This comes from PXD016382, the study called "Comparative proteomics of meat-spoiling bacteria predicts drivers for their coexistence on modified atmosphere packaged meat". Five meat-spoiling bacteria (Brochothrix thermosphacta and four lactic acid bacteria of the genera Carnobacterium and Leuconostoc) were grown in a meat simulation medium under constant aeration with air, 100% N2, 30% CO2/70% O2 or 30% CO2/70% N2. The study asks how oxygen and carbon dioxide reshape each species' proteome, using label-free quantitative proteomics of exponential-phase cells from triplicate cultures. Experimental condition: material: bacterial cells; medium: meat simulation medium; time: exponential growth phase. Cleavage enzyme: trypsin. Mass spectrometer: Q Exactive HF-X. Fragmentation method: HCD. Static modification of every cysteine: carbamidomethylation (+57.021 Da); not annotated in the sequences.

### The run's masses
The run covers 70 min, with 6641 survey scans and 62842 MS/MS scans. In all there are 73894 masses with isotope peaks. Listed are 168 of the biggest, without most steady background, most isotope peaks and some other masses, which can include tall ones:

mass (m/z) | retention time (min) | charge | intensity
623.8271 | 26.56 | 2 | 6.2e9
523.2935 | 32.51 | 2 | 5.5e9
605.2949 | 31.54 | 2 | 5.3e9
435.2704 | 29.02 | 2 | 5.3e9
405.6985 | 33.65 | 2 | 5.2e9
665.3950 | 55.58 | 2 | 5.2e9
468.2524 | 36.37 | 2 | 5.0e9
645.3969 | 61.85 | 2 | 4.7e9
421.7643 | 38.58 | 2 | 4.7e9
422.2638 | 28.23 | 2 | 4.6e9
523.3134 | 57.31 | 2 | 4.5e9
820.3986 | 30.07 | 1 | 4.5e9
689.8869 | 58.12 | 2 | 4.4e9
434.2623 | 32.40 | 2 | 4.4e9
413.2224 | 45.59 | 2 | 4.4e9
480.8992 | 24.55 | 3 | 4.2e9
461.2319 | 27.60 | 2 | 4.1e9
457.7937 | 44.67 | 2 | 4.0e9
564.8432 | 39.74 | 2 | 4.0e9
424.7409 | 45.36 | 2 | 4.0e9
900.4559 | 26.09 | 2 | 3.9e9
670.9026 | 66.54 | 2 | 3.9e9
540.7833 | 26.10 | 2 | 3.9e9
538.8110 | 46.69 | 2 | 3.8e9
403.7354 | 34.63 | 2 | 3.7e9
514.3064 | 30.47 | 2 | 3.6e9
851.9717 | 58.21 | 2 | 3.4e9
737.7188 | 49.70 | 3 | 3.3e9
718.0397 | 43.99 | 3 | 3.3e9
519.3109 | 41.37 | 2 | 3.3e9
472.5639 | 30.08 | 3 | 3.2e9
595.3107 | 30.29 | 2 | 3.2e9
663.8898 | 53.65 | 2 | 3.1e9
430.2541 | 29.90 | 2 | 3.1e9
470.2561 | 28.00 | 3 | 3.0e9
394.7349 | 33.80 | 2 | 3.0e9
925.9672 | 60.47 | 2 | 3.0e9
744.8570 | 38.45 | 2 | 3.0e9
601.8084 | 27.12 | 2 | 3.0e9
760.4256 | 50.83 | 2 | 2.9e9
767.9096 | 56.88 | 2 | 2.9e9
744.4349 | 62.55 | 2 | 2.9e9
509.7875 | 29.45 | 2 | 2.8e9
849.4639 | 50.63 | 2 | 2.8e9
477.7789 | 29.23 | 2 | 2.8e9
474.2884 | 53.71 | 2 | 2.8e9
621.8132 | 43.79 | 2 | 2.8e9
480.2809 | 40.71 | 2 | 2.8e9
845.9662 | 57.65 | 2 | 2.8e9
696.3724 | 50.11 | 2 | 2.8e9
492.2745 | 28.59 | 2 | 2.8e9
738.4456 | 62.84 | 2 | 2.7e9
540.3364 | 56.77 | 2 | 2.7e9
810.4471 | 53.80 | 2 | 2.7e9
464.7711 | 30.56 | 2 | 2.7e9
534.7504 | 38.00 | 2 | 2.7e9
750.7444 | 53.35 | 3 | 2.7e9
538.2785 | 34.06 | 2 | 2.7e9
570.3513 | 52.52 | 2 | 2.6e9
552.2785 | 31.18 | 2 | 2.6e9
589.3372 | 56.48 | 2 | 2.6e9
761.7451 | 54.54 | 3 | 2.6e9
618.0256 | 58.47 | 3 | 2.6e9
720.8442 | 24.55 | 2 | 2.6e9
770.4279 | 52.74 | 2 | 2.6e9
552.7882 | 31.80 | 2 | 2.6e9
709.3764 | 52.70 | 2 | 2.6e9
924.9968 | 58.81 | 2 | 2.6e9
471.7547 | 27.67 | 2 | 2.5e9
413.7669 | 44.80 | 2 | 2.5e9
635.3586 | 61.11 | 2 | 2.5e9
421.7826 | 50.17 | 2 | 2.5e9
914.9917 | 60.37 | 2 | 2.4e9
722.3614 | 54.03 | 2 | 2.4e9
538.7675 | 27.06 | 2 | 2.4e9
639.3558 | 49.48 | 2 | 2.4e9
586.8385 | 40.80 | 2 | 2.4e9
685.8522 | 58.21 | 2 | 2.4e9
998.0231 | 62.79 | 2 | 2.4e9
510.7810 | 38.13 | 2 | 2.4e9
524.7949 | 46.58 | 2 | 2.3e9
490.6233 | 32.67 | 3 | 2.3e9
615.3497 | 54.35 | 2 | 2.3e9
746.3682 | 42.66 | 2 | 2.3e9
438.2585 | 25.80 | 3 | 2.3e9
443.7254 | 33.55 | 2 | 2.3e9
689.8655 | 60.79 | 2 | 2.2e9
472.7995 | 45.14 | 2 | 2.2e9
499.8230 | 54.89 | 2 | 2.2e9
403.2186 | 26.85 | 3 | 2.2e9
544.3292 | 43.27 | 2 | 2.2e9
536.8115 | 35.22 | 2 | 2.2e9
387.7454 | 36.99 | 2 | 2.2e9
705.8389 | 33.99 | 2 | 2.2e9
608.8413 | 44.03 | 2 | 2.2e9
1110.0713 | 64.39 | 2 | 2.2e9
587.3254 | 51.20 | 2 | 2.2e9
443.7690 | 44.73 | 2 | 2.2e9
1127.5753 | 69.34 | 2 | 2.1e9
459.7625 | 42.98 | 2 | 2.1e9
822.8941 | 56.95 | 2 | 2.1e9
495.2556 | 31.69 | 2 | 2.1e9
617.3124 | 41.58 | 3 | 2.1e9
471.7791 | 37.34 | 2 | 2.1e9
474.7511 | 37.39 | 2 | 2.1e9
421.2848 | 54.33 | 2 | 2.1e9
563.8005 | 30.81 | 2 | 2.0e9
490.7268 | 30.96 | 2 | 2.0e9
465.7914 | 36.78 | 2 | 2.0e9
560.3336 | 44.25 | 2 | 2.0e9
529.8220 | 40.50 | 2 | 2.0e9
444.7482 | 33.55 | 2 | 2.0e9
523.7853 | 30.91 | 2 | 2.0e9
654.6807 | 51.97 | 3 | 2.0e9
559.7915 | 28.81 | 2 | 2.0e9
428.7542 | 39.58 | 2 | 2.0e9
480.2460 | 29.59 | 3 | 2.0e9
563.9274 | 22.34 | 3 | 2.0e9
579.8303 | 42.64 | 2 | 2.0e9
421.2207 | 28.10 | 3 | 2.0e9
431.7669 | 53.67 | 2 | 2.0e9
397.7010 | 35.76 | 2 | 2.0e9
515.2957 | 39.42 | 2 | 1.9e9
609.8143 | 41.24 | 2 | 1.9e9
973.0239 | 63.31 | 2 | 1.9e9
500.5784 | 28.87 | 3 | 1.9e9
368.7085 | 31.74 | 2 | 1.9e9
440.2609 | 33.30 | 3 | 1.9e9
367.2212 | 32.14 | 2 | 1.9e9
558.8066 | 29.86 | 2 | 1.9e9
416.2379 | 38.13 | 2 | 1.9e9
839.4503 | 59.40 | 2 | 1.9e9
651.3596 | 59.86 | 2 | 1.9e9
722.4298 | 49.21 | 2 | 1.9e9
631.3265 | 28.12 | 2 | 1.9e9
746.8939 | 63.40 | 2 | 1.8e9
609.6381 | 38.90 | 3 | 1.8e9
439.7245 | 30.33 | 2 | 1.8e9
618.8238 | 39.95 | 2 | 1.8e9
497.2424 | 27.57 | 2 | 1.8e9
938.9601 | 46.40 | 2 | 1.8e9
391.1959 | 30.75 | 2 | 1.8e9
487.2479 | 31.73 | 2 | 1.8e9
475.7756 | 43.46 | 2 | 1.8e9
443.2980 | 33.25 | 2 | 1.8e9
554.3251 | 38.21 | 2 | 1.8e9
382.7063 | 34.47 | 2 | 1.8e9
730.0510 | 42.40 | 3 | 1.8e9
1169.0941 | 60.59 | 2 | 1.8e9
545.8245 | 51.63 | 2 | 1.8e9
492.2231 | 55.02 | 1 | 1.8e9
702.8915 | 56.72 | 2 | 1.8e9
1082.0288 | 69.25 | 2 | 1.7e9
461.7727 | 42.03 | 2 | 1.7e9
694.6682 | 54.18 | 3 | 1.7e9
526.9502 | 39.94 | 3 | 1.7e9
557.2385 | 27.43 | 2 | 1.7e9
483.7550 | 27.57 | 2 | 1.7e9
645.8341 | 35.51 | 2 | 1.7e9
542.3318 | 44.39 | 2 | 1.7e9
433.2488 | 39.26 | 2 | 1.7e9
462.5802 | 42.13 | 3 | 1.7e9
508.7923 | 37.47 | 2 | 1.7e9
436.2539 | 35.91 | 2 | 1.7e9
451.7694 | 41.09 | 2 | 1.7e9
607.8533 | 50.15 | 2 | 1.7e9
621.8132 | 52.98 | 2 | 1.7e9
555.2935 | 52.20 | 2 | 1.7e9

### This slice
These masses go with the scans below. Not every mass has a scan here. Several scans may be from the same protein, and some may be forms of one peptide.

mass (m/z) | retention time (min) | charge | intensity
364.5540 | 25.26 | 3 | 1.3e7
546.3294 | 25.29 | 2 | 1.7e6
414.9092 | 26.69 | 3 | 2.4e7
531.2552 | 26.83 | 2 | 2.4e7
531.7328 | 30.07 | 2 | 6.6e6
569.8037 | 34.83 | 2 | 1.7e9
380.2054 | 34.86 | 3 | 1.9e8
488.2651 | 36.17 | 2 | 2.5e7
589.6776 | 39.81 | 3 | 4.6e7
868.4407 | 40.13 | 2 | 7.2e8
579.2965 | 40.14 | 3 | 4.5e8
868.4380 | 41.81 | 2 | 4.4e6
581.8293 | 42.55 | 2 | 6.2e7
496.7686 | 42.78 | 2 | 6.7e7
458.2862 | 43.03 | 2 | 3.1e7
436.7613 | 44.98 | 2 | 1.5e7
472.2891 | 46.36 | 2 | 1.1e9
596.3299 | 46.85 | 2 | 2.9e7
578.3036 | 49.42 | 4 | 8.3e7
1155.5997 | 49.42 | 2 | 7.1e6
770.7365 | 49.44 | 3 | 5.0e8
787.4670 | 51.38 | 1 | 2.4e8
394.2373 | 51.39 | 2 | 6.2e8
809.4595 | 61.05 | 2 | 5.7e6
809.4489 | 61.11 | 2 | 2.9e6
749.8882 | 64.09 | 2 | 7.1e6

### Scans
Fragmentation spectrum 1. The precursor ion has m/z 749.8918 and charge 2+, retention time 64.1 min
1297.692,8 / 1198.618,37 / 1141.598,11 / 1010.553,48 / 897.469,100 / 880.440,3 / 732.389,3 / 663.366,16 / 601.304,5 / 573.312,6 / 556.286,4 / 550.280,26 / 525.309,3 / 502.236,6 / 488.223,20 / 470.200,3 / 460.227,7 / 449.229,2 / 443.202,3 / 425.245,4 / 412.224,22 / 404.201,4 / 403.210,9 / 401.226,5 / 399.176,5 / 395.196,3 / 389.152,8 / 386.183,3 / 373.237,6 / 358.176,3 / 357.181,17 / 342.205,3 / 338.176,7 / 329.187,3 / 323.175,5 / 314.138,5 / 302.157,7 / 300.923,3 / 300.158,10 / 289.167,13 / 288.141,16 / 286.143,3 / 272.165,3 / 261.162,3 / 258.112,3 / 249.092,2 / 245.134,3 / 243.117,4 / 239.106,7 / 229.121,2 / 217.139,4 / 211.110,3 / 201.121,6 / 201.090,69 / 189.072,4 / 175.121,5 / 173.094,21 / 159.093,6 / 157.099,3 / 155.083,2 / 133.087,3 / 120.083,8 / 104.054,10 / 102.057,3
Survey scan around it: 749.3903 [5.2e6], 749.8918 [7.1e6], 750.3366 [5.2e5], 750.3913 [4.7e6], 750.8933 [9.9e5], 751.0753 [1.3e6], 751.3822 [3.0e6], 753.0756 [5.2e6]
Top candidate: unidentified

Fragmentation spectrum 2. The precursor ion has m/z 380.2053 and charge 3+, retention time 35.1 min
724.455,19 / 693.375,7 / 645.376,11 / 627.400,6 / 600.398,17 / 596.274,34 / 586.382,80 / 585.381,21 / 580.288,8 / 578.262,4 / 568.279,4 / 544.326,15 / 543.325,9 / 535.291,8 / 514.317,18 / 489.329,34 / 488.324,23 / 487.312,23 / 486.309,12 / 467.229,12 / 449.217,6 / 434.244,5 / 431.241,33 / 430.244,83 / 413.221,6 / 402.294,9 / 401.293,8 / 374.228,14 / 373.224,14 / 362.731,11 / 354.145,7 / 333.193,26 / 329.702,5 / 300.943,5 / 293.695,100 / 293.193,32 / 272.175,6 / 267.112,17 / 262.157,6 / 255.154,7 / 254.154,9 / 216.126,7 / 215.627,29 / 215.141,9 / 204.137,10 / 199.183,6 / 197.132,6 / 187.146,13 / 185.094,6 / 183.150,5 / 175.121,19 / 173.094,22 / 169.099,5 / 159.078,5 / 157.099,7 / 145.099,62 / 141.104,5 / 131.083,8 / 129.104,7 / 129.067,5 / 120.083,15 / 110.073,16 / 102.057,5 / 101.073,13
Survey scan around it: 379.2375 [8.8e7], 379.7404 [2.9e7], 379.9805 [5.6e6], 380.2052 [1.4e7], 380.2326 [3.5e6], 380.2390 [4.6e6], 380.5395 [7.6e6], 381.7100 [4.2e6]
Top candidate: HESLELPASR (confidence 0.99)
Fragment annotation: 102.057 = imm(E), 110.073 = imm(H), 175.121 = y1, 215.627 = y4(2+), 262.157 = y2, 267.112 = b2, 333.193 = y3, 354.145 = b3, 413.221 = y4-NH3, 430.244 = y4, 449.217 = b4-H2O, 467.229 = b4, 543.325 = y5, 568.279 = a5, 578.262 = b5-H2O, 596.274 = b5

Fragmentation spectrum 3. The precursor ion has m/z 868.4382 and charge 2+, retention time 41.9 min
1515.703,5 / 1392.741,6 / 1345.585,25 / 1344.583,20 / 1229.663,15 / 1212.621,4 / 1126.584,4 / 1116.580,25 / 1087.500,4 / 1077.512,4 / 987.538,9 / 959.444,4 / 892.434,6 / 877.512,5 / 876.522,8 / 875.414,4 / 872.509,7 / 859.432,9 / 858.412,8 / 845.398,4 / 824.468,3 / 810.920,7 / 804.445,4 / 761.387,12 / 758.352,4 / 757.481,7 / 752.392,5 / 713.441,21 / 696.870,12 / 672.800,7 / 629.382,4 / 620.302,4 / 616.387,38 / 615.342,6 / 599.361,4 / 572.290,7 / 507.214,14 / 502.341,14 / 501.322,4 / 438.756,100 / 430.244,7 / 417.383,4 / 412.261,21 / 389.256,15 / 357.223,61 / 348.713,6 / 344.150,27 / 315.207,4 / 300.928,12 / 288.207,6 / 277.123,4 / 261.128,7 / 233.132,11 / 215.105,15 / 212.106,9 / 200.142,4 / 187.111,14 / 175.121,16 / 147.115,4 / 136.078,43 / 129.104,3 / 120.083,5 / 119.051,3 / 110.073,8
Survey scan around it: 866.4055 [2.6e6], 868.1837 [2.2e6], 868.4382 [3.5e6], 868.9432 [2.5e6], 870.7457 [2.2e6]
Top candidate: DVEYIEDDKQNVIR (confidence 0.99)
Fragment annotation: 136.078 = imm(Y), 175.121 = y1, 187.111 = a2, 215.105 = b2, 288.207 = y2, 344.150 = b3, 501.322 = y4, 507.214 = b4, 615.342 = y10(2+), 620.302 = b5, 629.382 = y5, 696.870 = y11(2+), 752.392 = y12-H2O(2+), 757.481 = y6, 761.387 = y12(2+), 810.920 = y13(2+), 859.432 = precursor-H2O(2+), 872.509 = y7, 987.538 = y8, 1116.580 = y9, 1229.663 = y10, 1392.741 = y11

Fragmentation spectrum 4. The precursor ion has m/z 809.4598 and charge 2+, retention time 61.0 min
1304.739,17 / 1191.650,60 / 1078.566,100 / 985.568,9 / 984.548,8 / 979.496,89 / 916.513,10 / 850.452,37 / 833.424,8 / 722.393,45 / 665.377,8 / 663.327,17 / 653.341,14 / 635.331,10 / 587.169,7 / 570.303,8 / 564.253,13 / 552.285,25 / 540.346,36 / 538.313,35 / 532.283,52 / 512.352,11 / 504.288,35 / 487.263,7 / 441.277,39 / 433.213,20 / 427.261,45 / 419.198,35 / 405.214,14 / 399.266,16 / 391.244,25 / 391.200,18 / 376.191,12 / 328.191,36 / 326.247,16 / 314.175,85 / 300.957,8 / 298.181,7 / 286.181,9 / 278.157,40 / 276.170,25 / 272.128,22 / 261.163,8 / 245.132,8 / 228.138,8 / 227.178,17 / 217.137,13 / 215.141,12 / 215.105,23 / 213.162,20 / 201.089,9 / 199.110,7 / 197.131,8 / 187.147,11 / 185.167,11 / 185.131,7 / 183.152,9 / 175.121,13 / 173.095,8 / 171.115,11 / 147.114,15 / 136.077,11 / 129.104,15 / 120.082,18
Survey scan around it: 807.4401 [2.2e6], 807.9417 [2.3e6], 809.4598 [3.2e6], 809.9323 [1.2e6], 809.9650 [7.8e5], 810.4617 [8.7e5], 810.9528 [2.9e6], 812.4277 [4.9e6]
Top candidate: VDVLLVEQGLFETR (confidence 0.99)
Fragment annotation: 120.082 = imm(F), 171.115 = internal GL, 175.121 = y1, 185.167 = internal VL-CO, 213.162 = internal VL, 215.105 = b2, 227.178 = internal LL, 261.163 = internal LF, 276.170 = y2, 286.181 = a3, 314.175 = b3, 326.247 = internal VLL, 328.191 = internal DVL, 399.266 = a4, 405.214 = y3, 427.261 = b4, 441.277 = internal DVLL, 512.352 = a5, 540.346 = b5, 552.285 = y4, 722.393 = y6, 833.424 = y7-NH3, 850.452 = y7, 979.496 = y8, 1078.566 = y9, 1191.650 = y10, 1304.739 = y11

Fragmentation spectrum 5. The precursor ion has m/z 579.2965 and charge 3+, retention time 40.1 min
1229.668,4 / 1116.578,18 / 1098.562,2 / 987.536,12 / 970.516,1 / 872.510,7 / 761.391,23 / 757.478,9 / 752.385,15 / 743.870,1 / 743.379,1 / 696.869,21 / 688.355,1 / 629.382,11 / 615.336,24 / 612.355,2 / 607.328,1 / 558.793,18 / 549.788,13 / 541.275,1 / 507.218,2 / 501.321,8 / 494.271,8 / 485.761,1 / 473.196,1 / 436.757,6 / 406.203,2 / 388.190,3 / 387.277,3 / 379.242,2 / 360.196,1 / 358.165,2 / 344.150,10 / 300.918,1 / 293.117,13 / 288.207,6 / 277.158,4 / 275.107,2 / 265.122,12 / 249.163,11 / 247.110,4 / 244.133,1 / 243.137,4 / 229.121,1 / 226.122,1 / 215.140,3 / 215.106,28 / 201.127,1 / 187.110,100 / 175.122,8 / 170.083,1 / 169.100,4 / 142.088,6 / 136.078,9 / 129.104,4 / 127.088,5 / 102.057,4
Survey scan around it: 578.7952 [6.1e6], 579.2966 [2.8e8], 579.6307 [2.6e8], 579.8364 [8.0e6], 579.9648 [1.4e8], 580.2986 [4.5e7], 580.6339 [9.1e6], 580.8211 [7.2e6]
Same neutral mass as scan 3, in a different charge state, but 2 min earlier. Shared peaks include scan 3's y6, y7, y8, y9, y10, y10(2+), y11(2+) and y12(2+).
Top candidate: DVEYIEDDKQNVIR (confidence 0.99)
Fragment annotation: 102.057 = imm(E), 136.078 = imm(Y), 175.122 = y1, 187.110 = a2, 201.127 = internal VE-CO, 215.106 = b2, 215.140 = internal IE-CO, 229.121 = internal VE, 243.137 = internal IE, 244.133 = internal DK, 249.163 = internal YI-CO, 265.122 = internal EY-CO, 275.107 = internal EY-H2O, 277.158 = internal YI, 288.207 = y2, 293.117 = internal EY, 344.150 = b3, 358.165 = internal IED, 379.242 = y6(2+), 387.277 = y3, 388.190 = internal EYI-H2O, 406.203 = internal EYI, 436.757 = y7(2+), 473.196 = internal IEDD, 485.761 = y8-NH3(2+), 494.271 = y8(2+), 501.321 = y4, 507.218 = b4, 549.788 = y9-H2O(2+), 558.793 = y9(2+), 612.355 = y5-NH3, 615.336 = y10(2+), 629.382 = y5, 688.355 = y11-NH3(2+), 696.869 = y11(2+), 752.385 = y12-H2O(2+), 757.478 = y6, 761.391 = y12(2+), 872.510 = y7, 970.516 = y8-NH3, 987.536 = y8, 1098.562 = y9-H2O, 1116.578 = y9, 1229.668 = y10

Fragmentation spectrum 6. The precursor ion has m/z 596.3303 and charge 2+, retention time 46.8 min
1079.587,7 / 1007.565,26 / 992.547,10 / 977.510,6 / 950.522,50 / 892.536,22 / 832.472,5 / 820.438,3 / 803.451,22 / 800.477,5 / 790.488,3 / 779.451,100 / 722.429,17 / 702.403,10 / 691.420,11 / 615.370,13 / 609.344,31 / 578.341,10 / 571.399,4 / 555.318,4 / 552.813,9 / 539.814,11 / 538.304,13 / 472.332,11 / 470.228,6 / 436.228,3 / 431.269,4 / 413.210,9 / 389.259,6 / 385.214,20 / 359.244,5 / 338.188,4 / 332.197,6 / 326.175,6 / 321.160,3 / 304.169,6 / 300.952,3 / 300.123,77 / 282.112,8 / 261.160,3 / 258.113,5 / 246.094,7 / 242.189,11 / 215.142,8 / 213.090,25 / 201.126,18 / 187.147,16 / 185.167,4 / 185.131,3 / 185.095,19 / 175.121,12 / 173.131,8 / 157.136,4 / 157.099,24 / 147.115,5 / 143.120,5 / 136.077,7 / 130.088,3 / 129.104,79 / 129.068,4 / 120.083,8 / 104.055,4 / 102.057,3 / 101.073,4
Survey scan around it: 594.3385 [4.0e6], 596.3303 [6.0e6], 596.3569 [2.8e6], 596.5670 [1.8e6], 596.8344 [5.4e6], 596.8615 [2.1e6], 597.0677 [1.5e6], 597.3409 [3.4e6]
Top candidate: SPDIGLATVYR (confidence 0.99)
Fragment annotation: 136.077 = imm(Y), 157.099 = a2, 157.136 = internal LA-CO, 175.121 = y1, 185.095 = b2, 185.131 = internal LA, 213.090 = internal PD, 282.112 = b3-H2O, 300.123 = b3, 321.160 = y2-NH3, 326.175 = internal PDI, 338.188 = y2, 385.214 = a4, 413.210 = b4, 470.228 = b5, 538.304 = y4, 552.813 = y10(2+), 609.344 = y5, 722.429 = y6, 779.451 = y7, 892.536 = y8, 1007.565 = y9
Looks chimeric with: LSSDVIFVGQK (2+), giving 147.115 = y1, 201.126 = b2, 332.197 = y3, 431.269 = y4, 578.341 = y5, 691.420 = y6, 790.488 = y7, 1079.587 = y10

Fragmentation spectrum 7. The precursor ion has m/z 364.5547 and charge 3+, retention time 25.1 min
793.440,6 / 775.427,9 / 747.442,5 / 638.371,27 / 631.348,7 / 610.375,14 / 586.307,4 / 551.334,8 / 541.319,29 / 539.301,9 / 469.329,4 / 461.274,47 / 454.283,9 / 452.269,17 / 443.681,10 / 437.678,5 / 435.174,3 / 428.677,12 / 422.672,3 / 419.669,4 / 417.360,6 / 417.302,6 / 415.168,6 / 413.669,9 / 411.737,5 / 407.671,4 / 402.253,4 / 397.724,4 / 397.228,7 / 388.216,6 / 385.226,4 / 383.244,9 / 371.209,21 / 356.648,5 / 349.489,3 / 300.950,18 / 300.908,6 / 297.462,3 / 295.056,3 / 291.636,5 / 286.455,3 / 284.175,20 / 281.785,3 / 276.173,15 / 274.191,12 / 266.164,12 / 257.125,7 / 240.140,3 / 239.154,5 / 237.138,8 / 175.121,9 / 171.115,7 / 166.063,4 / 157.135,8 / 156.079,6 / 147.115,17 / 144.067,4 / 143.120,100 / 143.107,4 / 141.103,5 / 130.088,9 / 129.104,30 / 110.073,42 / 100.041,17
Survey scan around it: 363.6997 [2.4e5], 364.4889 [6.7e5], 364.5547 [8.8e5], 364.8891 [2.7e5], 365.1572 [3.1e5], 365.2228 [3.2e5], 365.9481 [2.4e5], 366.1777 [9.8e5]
Top candidate: GIVRDPAVHK (confidence 0.99)
Fragment annotation: 110.073 = imm(H), 129.104 = y1-H2O, 130.088 = y1-NH3, 143.120 = a2, 147.115 = y1, 171.115 = b2, 237.138 = internal VH, 266.164 = y2-H2O, 276.173 = y5(2+), 284.175 = y2, 371.209 = internal VRD, 383.244 = y3, 411.737 = y7(2+), 452.269 = y8-H2O(2+), 454.283 = y4, 461.274 = y8(2+), 541.319 = b5, 551.334 = y5, 610.375 = a6, 638.371 = b6

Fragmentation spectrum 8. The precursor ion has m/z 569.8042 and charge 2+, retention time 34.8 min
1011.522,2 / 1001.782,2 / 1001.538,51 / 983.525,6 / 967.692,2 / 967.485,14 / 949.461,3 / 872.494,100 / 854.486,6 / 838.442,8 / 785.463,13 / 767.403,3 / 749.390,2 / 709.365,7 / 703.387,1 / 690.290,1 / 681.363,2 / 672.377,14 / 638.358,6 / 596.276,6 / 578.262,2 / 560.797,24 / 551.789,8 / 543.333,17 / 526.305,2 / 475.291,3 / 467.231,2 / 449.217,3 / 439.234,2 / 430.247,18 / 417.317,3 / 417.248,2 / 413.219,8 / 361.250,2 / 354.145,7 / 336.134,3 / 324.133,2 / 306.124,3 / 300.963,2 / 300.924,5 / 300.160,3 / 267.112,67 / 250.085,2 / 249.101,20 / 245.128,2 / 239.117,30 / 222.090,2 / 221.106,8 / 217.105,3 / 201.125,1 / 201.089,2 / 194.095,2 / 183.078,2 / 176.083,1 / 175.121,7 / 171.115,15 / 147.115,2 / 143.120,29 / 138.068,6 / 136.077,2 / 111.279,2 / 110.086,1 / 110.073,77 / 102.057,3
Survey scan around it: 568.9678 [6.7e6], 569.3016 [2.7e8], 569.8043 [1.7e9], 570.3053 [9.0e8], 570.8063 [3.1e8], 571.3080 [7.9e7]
The same neutral mass as scan 2, at another charge and at about the same time. Recurring here: that scan's b2, b3, b4, b5, y1, y4 and y5.
Top candidate: HESLELPASR (confidence 0.99)
Fragment annotation: 102.057 = imm(E), 110.073 = imm(H), 175.121 = y1, 201.125 = internal SL, 239.117 = a2, 245.128 = y2-NH3, 249.101 = b2-H2O, 267.112 = b2, 336.134 = b3-H2O, 354.145 = b3, 413.219 = y4-NH3, 430.247 = y4, 439.234 = b8(2+), 449.217 = b4-H2O, 467.231 = b4, 526.305 = y5-NH3, 543.333 = y5, 560.797 = precursor-H2O(2+), 578.262 = b5-H2O, 596.276 = b5, 672.377 = y6, 681.363 = a6, 709.365 = b6, 785.463 = y7, 854.486 = y8-H2O, 872.494 = y8, 983.525 = y9-H2O, 1001.538 = y9

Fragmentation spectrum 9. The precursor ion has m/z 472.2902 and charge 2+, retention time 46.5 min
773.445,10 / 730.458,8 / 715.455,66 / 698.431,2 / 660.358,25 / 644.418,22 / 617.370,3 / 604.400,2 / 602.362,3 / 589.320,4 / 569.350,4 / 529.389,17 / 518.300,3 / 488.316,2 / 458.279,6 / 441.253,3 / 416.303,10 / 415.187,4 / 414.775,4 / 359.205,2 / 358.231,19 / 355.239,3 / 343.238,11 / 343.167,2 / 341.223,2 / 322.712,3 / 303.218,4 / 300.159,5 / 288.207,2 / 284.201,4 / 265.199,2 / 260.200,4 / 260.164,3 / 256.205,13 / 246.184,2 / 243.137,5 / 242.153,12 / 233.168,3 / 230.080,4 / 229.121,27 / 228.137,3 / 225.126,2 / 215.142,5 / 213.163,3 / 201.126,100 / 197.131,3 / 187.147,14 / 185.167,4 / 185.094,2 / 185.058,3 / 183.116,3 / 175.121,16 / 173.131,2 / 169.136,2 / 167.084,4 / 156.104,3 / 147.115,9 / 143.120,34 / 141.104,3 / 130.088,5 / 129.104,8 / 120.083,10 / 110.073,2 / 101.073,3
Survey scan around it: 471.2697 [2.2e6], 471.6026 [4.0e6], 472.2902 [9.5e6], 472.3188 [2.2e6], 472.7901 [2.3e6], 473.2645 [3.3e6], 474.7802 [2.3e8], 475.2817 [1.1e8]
Top candidate: DIADILKR (confidence 0.99)
Fragment annotation: 175.121 = y1, 201.126 = a2, 229.121 = b2, 265.199 = y4(2+), 300.159 = b3, 303.218 = y2, 322.712 = y5(2+), 358.231 = y6(2+), 414.775 = y7(2+), 415.187 = b4, 416.303 = y3, 529.389 = y4, 644.418 = y5, 698.431 = y6-NH3, 715.455 = y6

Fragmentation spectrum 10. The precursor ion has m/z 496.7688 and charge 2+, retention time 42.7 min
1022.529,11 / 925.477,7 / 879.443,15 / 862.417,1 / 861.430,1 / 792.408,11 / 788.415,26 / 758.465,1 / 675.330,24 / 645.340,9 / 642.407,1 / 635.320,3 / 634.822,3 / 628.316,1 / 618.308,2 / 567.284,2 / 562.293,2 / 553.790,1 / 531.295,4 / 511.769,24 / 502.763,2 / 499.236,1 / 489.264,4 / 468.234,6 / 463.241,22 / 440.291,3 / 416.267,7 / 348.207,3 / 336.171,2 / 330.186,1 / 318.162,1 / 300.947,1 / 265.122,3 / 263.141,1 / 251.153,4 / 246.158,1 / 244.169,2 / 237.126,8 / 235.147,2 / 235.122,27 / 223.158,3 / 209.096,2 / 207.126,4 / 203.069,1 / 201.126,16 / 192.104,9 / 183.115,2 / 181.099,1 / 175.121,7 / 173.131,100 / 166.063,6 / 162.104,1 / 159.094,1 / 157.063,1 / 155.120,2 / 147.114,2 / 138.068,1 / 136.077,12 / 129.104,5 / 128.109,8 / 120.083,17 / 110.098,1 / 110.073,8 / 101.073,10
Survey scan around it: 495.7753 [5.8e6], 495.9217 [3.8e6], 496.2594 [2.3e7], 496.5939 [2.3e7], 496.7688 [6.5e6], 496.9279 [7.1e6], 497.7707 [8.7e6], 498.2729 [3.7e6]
Top candidate: ISFNDGLAR (confidence 0.99)
Fragment annotation: 120.083 = imm(F), 173.131 = a2, 175.121 = y1, 183.115 = b2-H2O, 201.126 = b2, 246.158 = y2, 330.186 = b3-H2O, 416.267 = y4, 531.295 = y5, 628.316 = y6-NH3, 645.340 = y6, 792.408 = y7, 861.430 = y8-H2O, 862.417 = y8-NH3, 879.443 = y8
Looks chimeric with: TVYTPHLGEWQR (3+), giving 489.264 = y3, 562.293 = b5, 618.308 = y4, 675.330 = y5, 788.415 = y6, 925.477 = y7, 1022.529 = y8

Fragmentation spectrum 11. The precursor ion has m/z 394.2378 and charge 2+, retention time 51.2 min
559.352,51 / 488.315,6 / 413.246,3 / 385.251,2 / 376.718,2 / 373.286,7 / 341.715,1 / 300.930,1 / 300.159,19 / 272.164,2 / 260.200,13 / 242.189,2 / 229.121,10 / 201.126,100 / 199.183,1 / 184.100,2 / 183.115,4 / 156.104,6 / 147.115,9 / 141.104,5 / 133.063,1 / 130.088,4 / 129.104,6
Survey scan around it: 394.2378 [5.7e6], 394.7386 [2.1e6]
Relative to scan 9, the neutral mass is about 156.10 Da lighter. Recurring here: that scan's b2 and b3. Shifted by that mass: that scan's y2 to 147.115 (y1 here), y3 to 260.200 (y2 here), y4 to 373.286 (y3 here), y5 to 488.315 (y4 here), y6 to 559.352 (y5 here).
Top candidate: DIADILK (confidence 0.98)
Fragment annotation: 129.104 = y1-H2O, 130.088 = y1-NH3, 147.115 = y1, 201.126 = a2, 229.121 = b2, 242.189 = y2-H2O, 260.200 = y2, 272.164 = a3, 300.159 = b3, 373.286 = y3, 413.246 = internal IADI, 488.315 = y4, 559.352 = y5

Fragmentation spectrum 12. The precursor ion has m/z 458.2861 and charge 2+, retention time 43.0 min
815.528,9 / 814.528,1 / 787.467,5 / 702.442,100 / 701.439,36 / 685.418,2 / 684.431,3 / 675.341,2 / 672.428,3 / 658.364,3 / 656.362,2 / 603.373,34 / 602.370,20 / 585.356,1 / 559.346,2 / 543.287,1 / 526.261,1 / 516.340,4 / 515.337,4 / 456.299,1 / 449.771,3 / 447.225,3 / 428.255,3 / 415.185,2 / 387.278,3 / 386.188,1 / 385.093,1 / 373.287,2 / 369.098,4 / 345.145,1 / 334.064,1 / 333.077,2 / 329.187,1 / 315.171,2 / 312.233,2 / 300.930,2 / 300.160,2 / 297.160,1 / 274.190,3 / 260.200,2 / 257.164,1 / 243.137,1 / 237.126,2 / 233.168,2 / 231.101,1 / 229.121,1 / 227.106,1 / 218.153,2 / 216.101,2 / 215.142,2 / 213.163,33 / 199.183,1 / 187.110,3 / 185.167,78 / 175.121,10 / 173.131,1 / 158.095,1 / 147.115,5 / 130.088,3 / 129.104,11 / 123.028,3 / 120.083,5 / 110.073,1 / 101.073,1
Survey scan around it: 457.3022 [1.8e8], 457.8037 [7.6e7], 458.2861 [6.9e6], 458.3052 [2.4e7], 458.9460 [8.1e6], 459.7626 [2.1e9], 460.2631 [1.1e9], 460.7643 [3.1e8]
Against scan 11, the neutral mass is about 128.10 Da heavier. Recurring here: that scan's y1, y2, y3 and y5. Shifted by that mass: scan 11's b3 to 428.255 (b4 here).
Top candidate: KDIADILK (confidence 0.90)
Fragment annotation: 129.104 = y1-H2O, 130.088 = y1-NH3, 147.115 = y1, 227.106 = b2-NH3, 260.200 = y2, 373.287 = y3, 428.255 = b4, 449.771 = precursor-NH3(2+), 526.261 = b5-NH3, 543.287 = b5, 559.346 = y5, 656.362 = b6, 672.428 = y6, 787.467 = y7

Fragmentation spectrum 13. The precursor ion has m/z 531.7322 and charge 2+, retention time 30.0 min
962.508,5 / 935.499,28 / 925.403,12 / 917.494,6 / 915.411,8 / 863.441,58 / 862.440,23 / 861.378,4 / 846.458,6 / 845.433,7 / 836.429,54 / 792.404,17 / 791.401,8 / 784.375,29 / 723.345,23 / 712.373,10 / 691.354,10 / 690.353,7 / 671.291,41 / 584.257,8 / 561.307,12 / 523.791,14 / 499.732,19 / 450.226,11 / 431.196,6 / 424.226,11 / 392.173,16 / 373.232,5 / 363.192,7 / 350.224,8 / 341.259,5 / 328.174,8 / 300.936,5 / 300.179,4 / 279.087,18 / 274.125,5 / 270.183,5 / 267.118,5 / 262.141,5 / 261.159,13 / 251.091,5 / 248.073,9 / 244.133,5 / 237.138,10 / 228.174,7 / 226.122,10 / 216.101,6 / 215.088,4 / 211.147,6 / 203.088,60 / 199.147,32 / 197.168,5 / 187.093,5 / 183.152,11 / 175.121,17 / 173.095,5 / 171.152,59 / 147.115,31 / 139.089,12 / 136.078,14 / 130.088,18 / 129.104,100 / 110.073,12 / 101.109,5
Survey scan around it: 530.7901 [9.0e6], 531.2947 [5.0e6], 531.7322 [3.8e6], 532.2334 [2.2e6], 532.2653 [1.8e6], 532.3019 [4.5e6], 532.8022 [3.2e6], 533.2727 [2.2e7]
Top candidate: no confident match

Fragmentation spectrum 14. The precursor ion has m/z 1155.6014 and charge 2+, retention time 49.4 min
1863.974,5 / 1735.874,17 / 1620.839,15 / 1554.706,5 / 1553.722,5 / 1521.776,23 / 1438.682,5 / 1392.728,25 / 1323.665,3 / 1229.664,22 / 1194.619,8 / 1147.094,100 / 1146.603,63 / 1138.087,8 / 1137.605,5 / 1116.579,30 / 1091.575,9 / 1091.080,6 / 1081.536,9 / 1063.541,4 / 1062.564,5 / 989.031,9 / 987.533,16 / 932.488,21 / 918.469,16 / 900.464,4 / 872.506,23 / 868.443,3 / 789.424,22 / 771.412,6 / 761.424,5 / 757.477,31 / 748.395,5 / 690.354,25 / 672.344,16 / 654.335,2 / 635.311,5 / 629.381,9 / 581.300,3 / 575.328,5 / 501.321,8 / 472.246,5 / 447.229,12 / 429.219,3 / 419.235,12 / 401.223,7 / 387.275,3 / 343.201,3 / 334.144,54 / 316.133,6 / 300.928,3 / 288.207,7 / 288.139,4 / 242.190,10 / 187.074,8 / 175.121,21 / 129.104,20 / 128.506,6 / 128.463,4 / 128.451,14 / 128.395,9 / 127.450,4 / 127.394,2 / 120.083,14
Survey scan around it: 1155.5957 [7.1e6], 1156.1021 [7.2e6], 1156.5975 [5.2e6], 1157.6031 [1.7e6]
Against scan 5, this peptide measures about 574.32 Da heavier. Shared peaks include that scan's y3, y4, y5, y6, y7, y8, y9 and y10. Moved by the same mass: scan 5's b2 to 789.424 (b7 here), b3 to 918.469 (b8 here), b4 to 1081.536 (b9 here).
Top candidate: EGFIKDVEYIEDDKQNVIR (confidence 0.99)
Fragment annotation: 120.083 = imm(F), 175.121 = y1, 187.074 = b2, 242.190 = internal IK, 288.207 = y2, 316.133 = b3-H2O, 334.144 = b3, 343.201 = internal KDV, 387.275 = y3, 419.235 = a4, 429.219 = b4-H2O, 447.229 = b4, 472.246 = internal KDVE, 501.321 = y4, 575.328 = b5, 629.381 = y5, 672.344 = b6-H2O, 690.354 = b6, 757.477 = y6, 761.424 = a7, 771.412 = b7-H2O, 789.424 = b7, 868.443 = y14(2+), 872.506 = y7, 900.464 = b8-H2O, 918.469 = b8, 932.488 = y15(2+), 987.533 = y8, 989.031 = y16(2+), 1062.564 = y17(2+), 1081.536 = b9, 1091.080 = y18(2+), 1091.575 = y18(2+)+i, 1116.579 = y9, 1146.603 = precursor-H2O(2+), 1147.094 = precursor-NH3(2+), 1194.619 = b10, 1229.664 = y10, 1323.665 = b11, 1392.728 = y11, 1438.682 = b12, 1521.776 = y12, 1553.722 = b13, 1620.839 = y13, 1735.874 = y14, 1863.974 = y15

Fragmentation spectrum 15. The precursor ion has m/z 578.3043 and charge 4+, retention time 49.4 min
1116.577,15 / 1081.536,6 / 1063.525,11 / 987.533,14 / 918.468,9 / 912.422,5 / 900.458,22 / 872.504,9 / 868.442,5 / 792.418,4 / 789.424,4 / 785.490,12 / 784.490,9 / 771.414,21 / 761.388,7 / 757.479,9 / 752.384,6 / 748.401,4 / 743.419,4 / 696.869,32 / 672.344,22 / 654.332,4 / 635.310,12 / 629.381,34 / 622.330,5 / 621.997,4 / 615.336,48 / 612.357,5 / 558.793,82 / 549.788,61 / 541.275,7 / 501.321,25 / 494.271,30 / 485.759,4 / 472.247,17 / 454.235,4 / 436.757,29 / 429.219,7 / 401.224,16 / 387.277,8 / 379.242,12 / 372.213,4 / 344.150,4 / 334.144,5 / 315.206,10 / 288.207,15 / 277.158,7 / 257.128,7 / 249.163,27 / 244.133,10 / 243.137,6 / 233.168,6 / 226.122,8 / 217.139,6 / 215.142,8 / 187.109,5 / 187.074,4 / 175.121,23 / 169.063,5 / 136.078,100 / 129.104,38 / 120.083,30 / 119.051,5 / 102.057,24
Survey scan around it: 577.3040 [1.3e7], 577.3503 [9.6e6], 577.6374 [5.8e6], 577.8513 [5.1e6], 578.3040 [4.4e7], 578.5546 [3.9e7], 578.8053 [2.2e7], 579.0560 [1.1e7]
Same neutral mass as scan 14, in a different charge state and at about the same time. The peaks in common include that scan's y3, y4, y5, y6, y7, y8, y9 and y14(2+).
Top candidate: EGFIKDVEYIEDDKQNVIR (confidence 0.99)
Fragment annotation: 102.057 = a1, 120.083 = imm(F), 136.078 = imm(Y), 169.063 = b2-H2O, 175.121 = y1, 187.074 = b2, 215.142 = internal IE-CO, 243.137 = internal IE, 244.133 = internal KD, 249.163 = internal YI-CO, 277.158 = internal YI, 288.207 = y2, 334.144 = b3, 344.150 = internal DVE, 379.242 = y6(2+), 387.277 = y3, 429.219 = b4-H2O, 436.757 = y7(2+), 472.247 = internal KDVE, 485.759 = y8-NH3(2+), 494.271 = y8(2+), 501.321 = y4, 541.275 = b9(2+), 549.788 = y9-H2O(2+), 558.793 = y9(2+), 612.357 = y5-NH3, 615.336 = y10(2+), 621.997 = y15(3+), 622.330 = y15(3+)+i, 629.381 = y5, 672.344 = b6-H2O, 696.869 = y11(2+), 752.384 = y12-H2O(2+), 757.479 = y6, 761.388 = y12(2+), 771.414 = b7-H2O, 789.424 = b7, 868.442 = y14(2+), 872.504 = y7, 900.458 = b8-H2O, 918.468 = b8, 987.533 = y8, 1063.525 = b9-H2O, 1081.536 = b9, 1116.577 = y9

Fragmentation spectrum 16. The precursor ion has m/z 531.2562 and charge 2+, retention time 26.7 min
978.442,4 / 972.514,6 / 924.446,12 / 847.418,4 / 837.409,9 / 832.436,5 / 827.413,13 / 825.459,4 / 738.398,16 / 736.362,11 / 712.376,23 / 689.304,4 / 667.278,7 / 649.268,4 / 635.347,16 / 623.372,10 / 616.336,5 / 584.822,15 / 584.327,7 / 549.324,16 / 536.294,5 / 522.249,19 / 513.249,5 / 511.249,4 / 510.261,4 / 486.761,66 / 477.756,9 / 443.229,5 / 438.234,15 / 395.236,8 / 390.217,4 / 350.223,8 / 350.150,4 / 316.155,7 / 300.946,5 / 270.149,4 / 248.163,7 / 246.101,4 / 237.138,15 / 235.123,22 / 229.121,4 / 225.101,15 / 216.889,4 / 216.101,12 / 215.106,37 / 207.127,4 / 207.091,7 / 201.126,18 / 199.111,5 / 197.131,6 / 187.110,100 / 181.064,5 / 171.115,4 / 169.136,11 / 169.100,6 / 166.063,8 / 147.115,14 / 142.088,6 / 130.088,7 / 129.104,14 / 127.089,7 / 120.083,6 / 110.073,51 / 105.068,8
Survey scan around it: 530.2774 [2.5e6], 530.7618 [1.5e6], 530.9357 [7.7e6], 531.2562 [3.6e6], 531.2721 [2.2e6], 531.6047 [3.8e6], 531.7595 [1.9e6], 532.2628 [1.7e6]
Top candidate: HSTPEDFTK (confidence 0.99)
Fragment annotation: 110.073 = imm(H), 120.083 = imm(F), 129.104 = y1-H2O, 130.088 = y1-NH3, 147.115 = y1, 207.091 = b2-H2O, 225.101 = b2, 248.163 = y2, 395.236 = y3, 510.261 = y4, 522.249 = precursor-H2O(2+), 649.268 = b6-H2O, 667.278 = b6, 736.362 = y6, 837.409 = y7, 924.446 = y8

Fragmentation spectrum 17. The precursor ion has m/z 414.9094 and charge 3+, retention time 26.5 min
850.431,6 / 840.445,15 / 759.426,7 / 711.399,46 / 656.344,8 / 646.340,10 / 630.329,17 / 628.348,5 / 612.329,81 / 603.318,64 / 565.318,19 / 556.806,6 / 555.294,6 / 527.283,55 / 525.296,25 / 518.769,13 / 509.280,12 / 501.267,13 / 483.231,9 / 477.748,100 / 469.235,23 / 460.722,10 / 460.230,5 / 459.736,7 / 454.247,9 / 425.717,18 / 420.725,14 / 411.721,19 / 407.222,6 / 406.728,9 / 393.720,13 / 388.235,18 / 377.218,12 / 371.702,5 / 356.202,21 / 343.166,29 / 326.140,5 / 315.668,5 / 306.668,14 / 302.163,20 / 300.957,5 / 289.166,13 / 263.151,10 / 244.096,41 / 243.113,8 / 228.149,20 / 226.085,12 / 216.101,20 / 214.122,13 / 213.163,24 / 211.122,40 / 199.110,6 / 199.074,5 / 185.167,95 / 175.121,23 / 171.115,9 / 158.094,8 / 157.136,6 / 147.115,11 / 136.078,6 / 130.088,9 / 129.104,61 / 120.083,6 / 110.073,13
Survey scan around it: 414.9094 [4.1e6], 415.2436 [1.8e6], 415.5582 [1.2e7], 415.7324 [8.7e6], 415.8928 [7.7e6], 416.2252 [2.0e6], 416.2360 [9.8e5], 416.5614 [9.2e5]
Top candidate: IKNQLHSAGFK (confidence 0.90)
Fragment annotation: 110.073 = imm(H), 120.083 = imm(F), 129.104 = y1-H2O, 130.088 = y1-NH3, 147.115 = y1, 371.702 = y7-NH3(2+), 501.267 = y9(2+), 509.280 = y5, 556.806 = y10-NH3(2+), 565.318 = y10(2+), 646.340 = y6, 759.426 = y7

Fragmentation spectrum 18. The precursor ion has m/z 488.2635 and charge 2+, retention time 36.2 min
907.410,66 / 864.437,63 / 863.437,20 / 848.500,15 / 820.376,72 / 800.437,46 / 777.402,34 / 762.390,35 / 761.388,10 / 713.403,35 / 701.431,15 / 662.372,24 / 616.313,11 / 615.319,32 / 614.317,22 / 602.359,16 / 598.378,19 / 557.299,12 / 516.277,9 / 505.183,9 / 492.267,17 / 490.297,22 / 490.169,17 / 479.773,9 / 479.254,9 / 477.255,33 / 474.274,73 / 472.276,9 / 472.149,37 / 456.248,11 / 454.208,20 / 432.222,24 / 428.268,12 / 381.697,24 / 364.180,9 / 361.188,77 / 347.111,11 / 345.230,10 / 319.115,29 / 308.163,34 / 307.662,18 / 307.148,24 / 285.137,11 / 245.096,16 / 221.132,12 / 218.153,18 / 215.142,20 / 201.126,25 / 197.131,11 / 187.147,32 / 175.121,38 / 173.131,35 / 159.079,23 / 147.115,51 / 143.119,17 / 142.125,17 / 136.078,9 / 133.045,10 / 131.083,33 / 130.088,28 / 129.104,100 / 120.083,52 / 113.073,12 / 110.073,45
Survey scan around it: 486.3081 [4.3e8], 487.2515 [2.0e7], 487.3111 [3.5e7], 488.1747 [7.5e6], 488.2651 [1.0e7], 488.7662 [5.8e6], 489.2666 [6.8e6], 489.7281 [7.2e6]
Top candidate: LTFHGICK (confidence 0.99)
Fragment annotation: 110.073 = imm(H), 120.083 = imm(F), 129.104 = y1-H2O, 130.088 = y1-NH3, 133.045 = imm(C(cam)), 147.115 = y1, 187.147 = a2, 197.131 = b2-H2O, 215.142 = b2, 307.148 = y2, 307.662 = y5(2+), 477.255 = y4, 614.317 = y5, 761.388 = y6

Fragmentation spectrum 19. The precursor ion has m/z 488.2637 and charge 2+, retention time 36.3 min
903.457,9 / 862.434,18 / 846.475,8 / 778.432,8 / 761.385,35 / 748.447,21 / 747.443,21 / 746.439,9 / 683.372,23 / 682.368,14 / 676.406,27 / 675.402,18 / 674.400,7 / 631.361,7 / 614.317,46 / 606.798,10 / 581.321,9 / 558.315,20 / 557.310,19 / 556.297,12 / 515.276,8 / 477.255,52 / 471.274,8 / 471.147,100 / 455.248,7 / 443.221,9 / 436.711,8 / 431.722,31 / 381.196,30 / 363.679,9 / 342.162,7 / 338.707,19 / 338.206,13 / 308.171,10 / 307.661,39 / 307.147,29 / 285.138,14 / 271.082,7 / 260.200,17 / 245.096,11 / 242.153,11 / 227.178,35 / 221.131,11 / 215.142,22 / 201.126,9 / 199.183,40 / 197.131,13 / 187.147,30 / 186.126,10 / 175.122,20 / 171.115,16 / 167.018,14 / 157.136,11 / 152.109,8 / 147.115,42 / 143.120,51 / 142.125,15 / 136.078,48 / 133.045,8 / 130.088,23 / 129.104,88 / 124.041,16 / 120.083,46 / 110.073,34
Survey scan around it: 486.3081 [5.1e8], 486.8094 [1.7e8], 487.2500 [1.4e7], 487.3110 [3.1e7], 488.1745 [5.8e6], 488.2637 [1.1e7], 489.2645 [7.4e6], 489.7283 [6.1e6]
Same precursor as scan 18 and at about the same time. The peaks in common include that scan's b2, y1, y2, y4, y5, y5(2+) and y6.
Top candidate: LTFHGICK (confidence 0.99)
Fragment annotation: 110.073 = imm(H), 120.083 = imm(F), 129.104 = y1-H2O, 130.088 = y1-NH3, 133.045 = imm(C(cam)), 147.115 = y1, 187.147 = a2, 197.131 = b2-H2O, 215.142 = b2, 307.147 = y2, 307.661 = y5(2+), 342.162 = internal FHG, 381.196 = y6(2+), 431.722 = y7(2+), 455.248 = internal FHGI, 477.255 = y4, 556.297 = b5, 614.317 = y5, 761.385 = y6, 862.434 = y7

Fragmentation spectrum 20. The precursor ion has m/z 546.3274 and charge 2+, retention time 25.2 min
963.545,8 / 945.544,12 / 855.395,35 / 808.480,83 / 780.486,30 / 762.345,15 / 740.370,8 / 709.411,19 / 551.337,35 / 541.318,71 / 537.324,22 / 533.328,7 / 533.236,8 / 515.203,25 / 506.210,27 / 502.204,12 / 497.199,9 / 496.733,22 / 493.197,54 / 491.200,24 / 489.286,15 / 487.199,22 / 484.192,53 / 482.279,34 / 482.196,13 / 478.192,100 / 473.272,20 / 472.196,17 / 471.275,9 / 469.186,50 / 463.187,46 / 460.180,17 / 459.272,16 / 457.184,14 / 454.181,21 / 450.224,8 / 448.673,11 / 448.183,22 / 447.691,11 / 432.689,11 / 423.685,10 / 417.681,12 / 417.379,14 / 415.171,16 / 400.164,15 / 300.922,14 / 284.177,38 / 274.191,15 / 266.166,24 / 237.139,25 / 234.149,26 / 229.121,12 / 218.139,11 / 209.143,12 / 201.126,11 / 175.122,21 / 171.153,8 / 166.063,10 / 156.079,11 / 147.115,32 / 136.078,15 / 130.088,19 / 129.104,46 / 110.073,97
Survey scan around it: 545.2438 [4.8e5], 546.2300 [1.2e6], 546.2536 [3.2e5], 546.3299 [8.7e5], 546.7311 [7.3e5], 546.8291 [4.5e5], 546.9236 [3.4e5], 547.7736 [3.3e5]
Same neutral mass as scan 7, at another charge and at about the same time. Shared peaks include that scan's b5, y1, y2 and y5.
Top candidate: GIVRDPAVHK (confidence 0.90)
Fragment annotation: 110.073 = imm(H), 129.104 = y1-H2O, 130.088 = y1-NH3, 147.115 = y1, 266.166 = y2-H2O, 284.177 = y2, 473.272 = b9(2+), 537.324 = precursor-H2O(2+), 541.318 = b5, 551.337 = y5, 709.411 = b7, 780.486 = a8, 808.480 = b8, 945.544 = b9

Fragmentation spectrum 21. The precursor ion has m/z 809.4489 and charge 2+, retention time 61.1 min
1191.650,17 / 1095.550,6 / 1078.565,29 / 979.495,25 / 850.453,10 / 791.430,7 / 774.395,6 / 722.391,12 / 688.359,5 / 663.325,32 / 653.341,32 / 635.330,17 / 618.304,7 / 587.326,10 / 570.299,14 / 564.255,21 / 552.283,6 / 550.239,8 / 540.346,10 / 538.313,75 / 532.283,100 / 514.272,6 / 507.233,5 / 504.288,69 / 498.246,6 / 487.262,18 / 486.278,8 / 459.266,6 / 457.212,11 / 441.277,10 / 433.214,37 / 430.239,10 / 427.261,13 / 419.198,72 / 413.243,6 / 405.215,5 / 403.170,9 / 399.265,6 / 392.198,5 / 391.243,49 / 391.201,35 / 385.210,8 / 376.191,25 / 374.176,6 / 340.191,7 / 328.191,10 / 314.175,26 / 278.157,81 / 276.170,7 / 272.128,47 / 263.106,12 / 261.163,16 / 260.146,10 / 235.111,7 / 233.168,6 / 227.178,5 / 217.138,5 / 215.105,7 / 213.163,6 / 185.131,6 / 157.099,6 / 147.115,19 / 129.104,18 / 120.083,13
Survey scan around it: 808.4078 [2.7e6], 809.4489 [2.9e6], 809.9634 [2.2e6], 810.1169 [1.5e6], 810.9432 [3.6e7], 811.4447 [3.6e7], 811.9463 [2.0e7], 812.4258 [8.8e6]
Same precursor as scan 4 and at about the same time. Recurring here: scan 4's y2, y3, y4, y6, y7, y8, y9 and y10.
Top candidate: VDVLLVEQGLFETR (confidence 0.90)
Fragment annotation: 120.083 = imm(F), 215.105 = b2, 276.170 = y2, 314.175 = b3, 399.265 = a4, 405.215 = y3, 427.261 = b4, 540.346 = b5, 552.283 = y4, 587.326 = y10-H2O(2+), 722.391 = y6, 850.453 = y7, 979.495 = y8, 1078.565 = y9, 1191.650 = y10

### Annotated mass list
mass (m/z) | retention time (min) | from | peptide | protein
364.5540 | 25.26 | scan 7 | GIVRDPAVHK | TlyA family RNA methyltransferase (A0AAW9JPD8)
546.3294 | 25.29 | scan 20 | GIVRDPAVHK | TlyA family RNA methyltransferase (A0AAW9JPD8)
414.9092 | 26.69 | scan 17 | IKNQLHSAGFK | Fur family transcriptional regulator (A0AAW9KE82)
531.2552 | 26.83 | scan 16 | HSTPEDFTK | TlyA family RNA methyltransferase (A0AAW9JPD8)
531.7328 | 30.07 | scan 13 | no label | -
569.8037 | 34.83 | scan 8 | HESLELPASR | rpsH
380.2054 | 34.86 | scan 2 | HESLELPASR | rpsH
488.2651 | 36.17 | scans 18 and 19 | LTFHGICK | Fur family transcriptional regulator (A0AAW9KE82)
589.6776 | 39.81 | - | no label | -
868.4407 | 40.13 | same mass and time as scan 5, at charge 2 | DVEYIEDDKQNVIR | rpsH
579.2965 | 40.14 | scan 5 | DVEYIEDDKQNVIR | rpsH
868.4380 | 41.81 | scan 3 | DVEYIEDDKQNVIR | rpsH
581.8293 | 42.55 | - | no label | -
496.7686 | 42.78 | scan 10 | ISFNDGLAR | Fur family transcriptional regulator (A0AAW9KE82)
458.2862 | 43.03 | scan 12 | KDIADILK | rpsH
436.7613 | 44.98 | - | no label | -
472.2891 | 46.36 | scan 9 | DIADILKR | rpsH
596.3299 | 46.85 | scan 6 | SPDIGLATVYR | Fur family transcriptional regulator (A0AAW9KE82)
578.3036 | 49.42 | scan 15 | EGFIKDVEYIEDDKQNVIR | rpsH
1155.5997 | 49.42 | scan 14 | EGFIKDVEYIEDDKQNVIR | rpsH
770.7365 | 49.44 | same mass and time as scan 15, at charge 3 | EGFIKDVEYIEDDKQNVIR | rpsH
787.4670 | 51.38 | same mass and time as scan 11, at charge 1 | DIADILK | rpsH
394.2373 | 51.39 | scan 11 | DIADILK | rpsH
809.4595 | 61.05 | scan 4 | VDVLLVEQGLFETR | TlyA family RNA methyltransferase (A0AAW9JPD8)
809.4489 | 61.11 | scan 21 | VDVLLVEQGLFETR | TlyA family RNA methyltransferase (A0AAW9JPD8)
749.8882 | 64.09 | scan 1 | no label | -

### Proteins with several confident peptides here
- Scans 2, 3, 5, 8, 9, 11, 12, 14 and 15: 6 peptides of Small ribosomal subunit protein uS8 (rpsH, A0AAW9K143). These scans cover residues 22-31 and 34-61 of its 132 residues.
- Scans 4, 7, 16, 20 and 21: 3 peptides of TlyA family RNA methyltransferase (RAK27_06620, A0AAW9JPD8). These scans cover residues 6-19, 137-145 and 196-205 of its 273 residues.
- Scans 6, 10, 17, 18 and 19: 4 peptides of Fur family transcriptional regulator (RAK27_17420, A0AAW9KE82). These scans cover residues 11-21, 54-64, 78-86 and 137-144 of its 155 residues.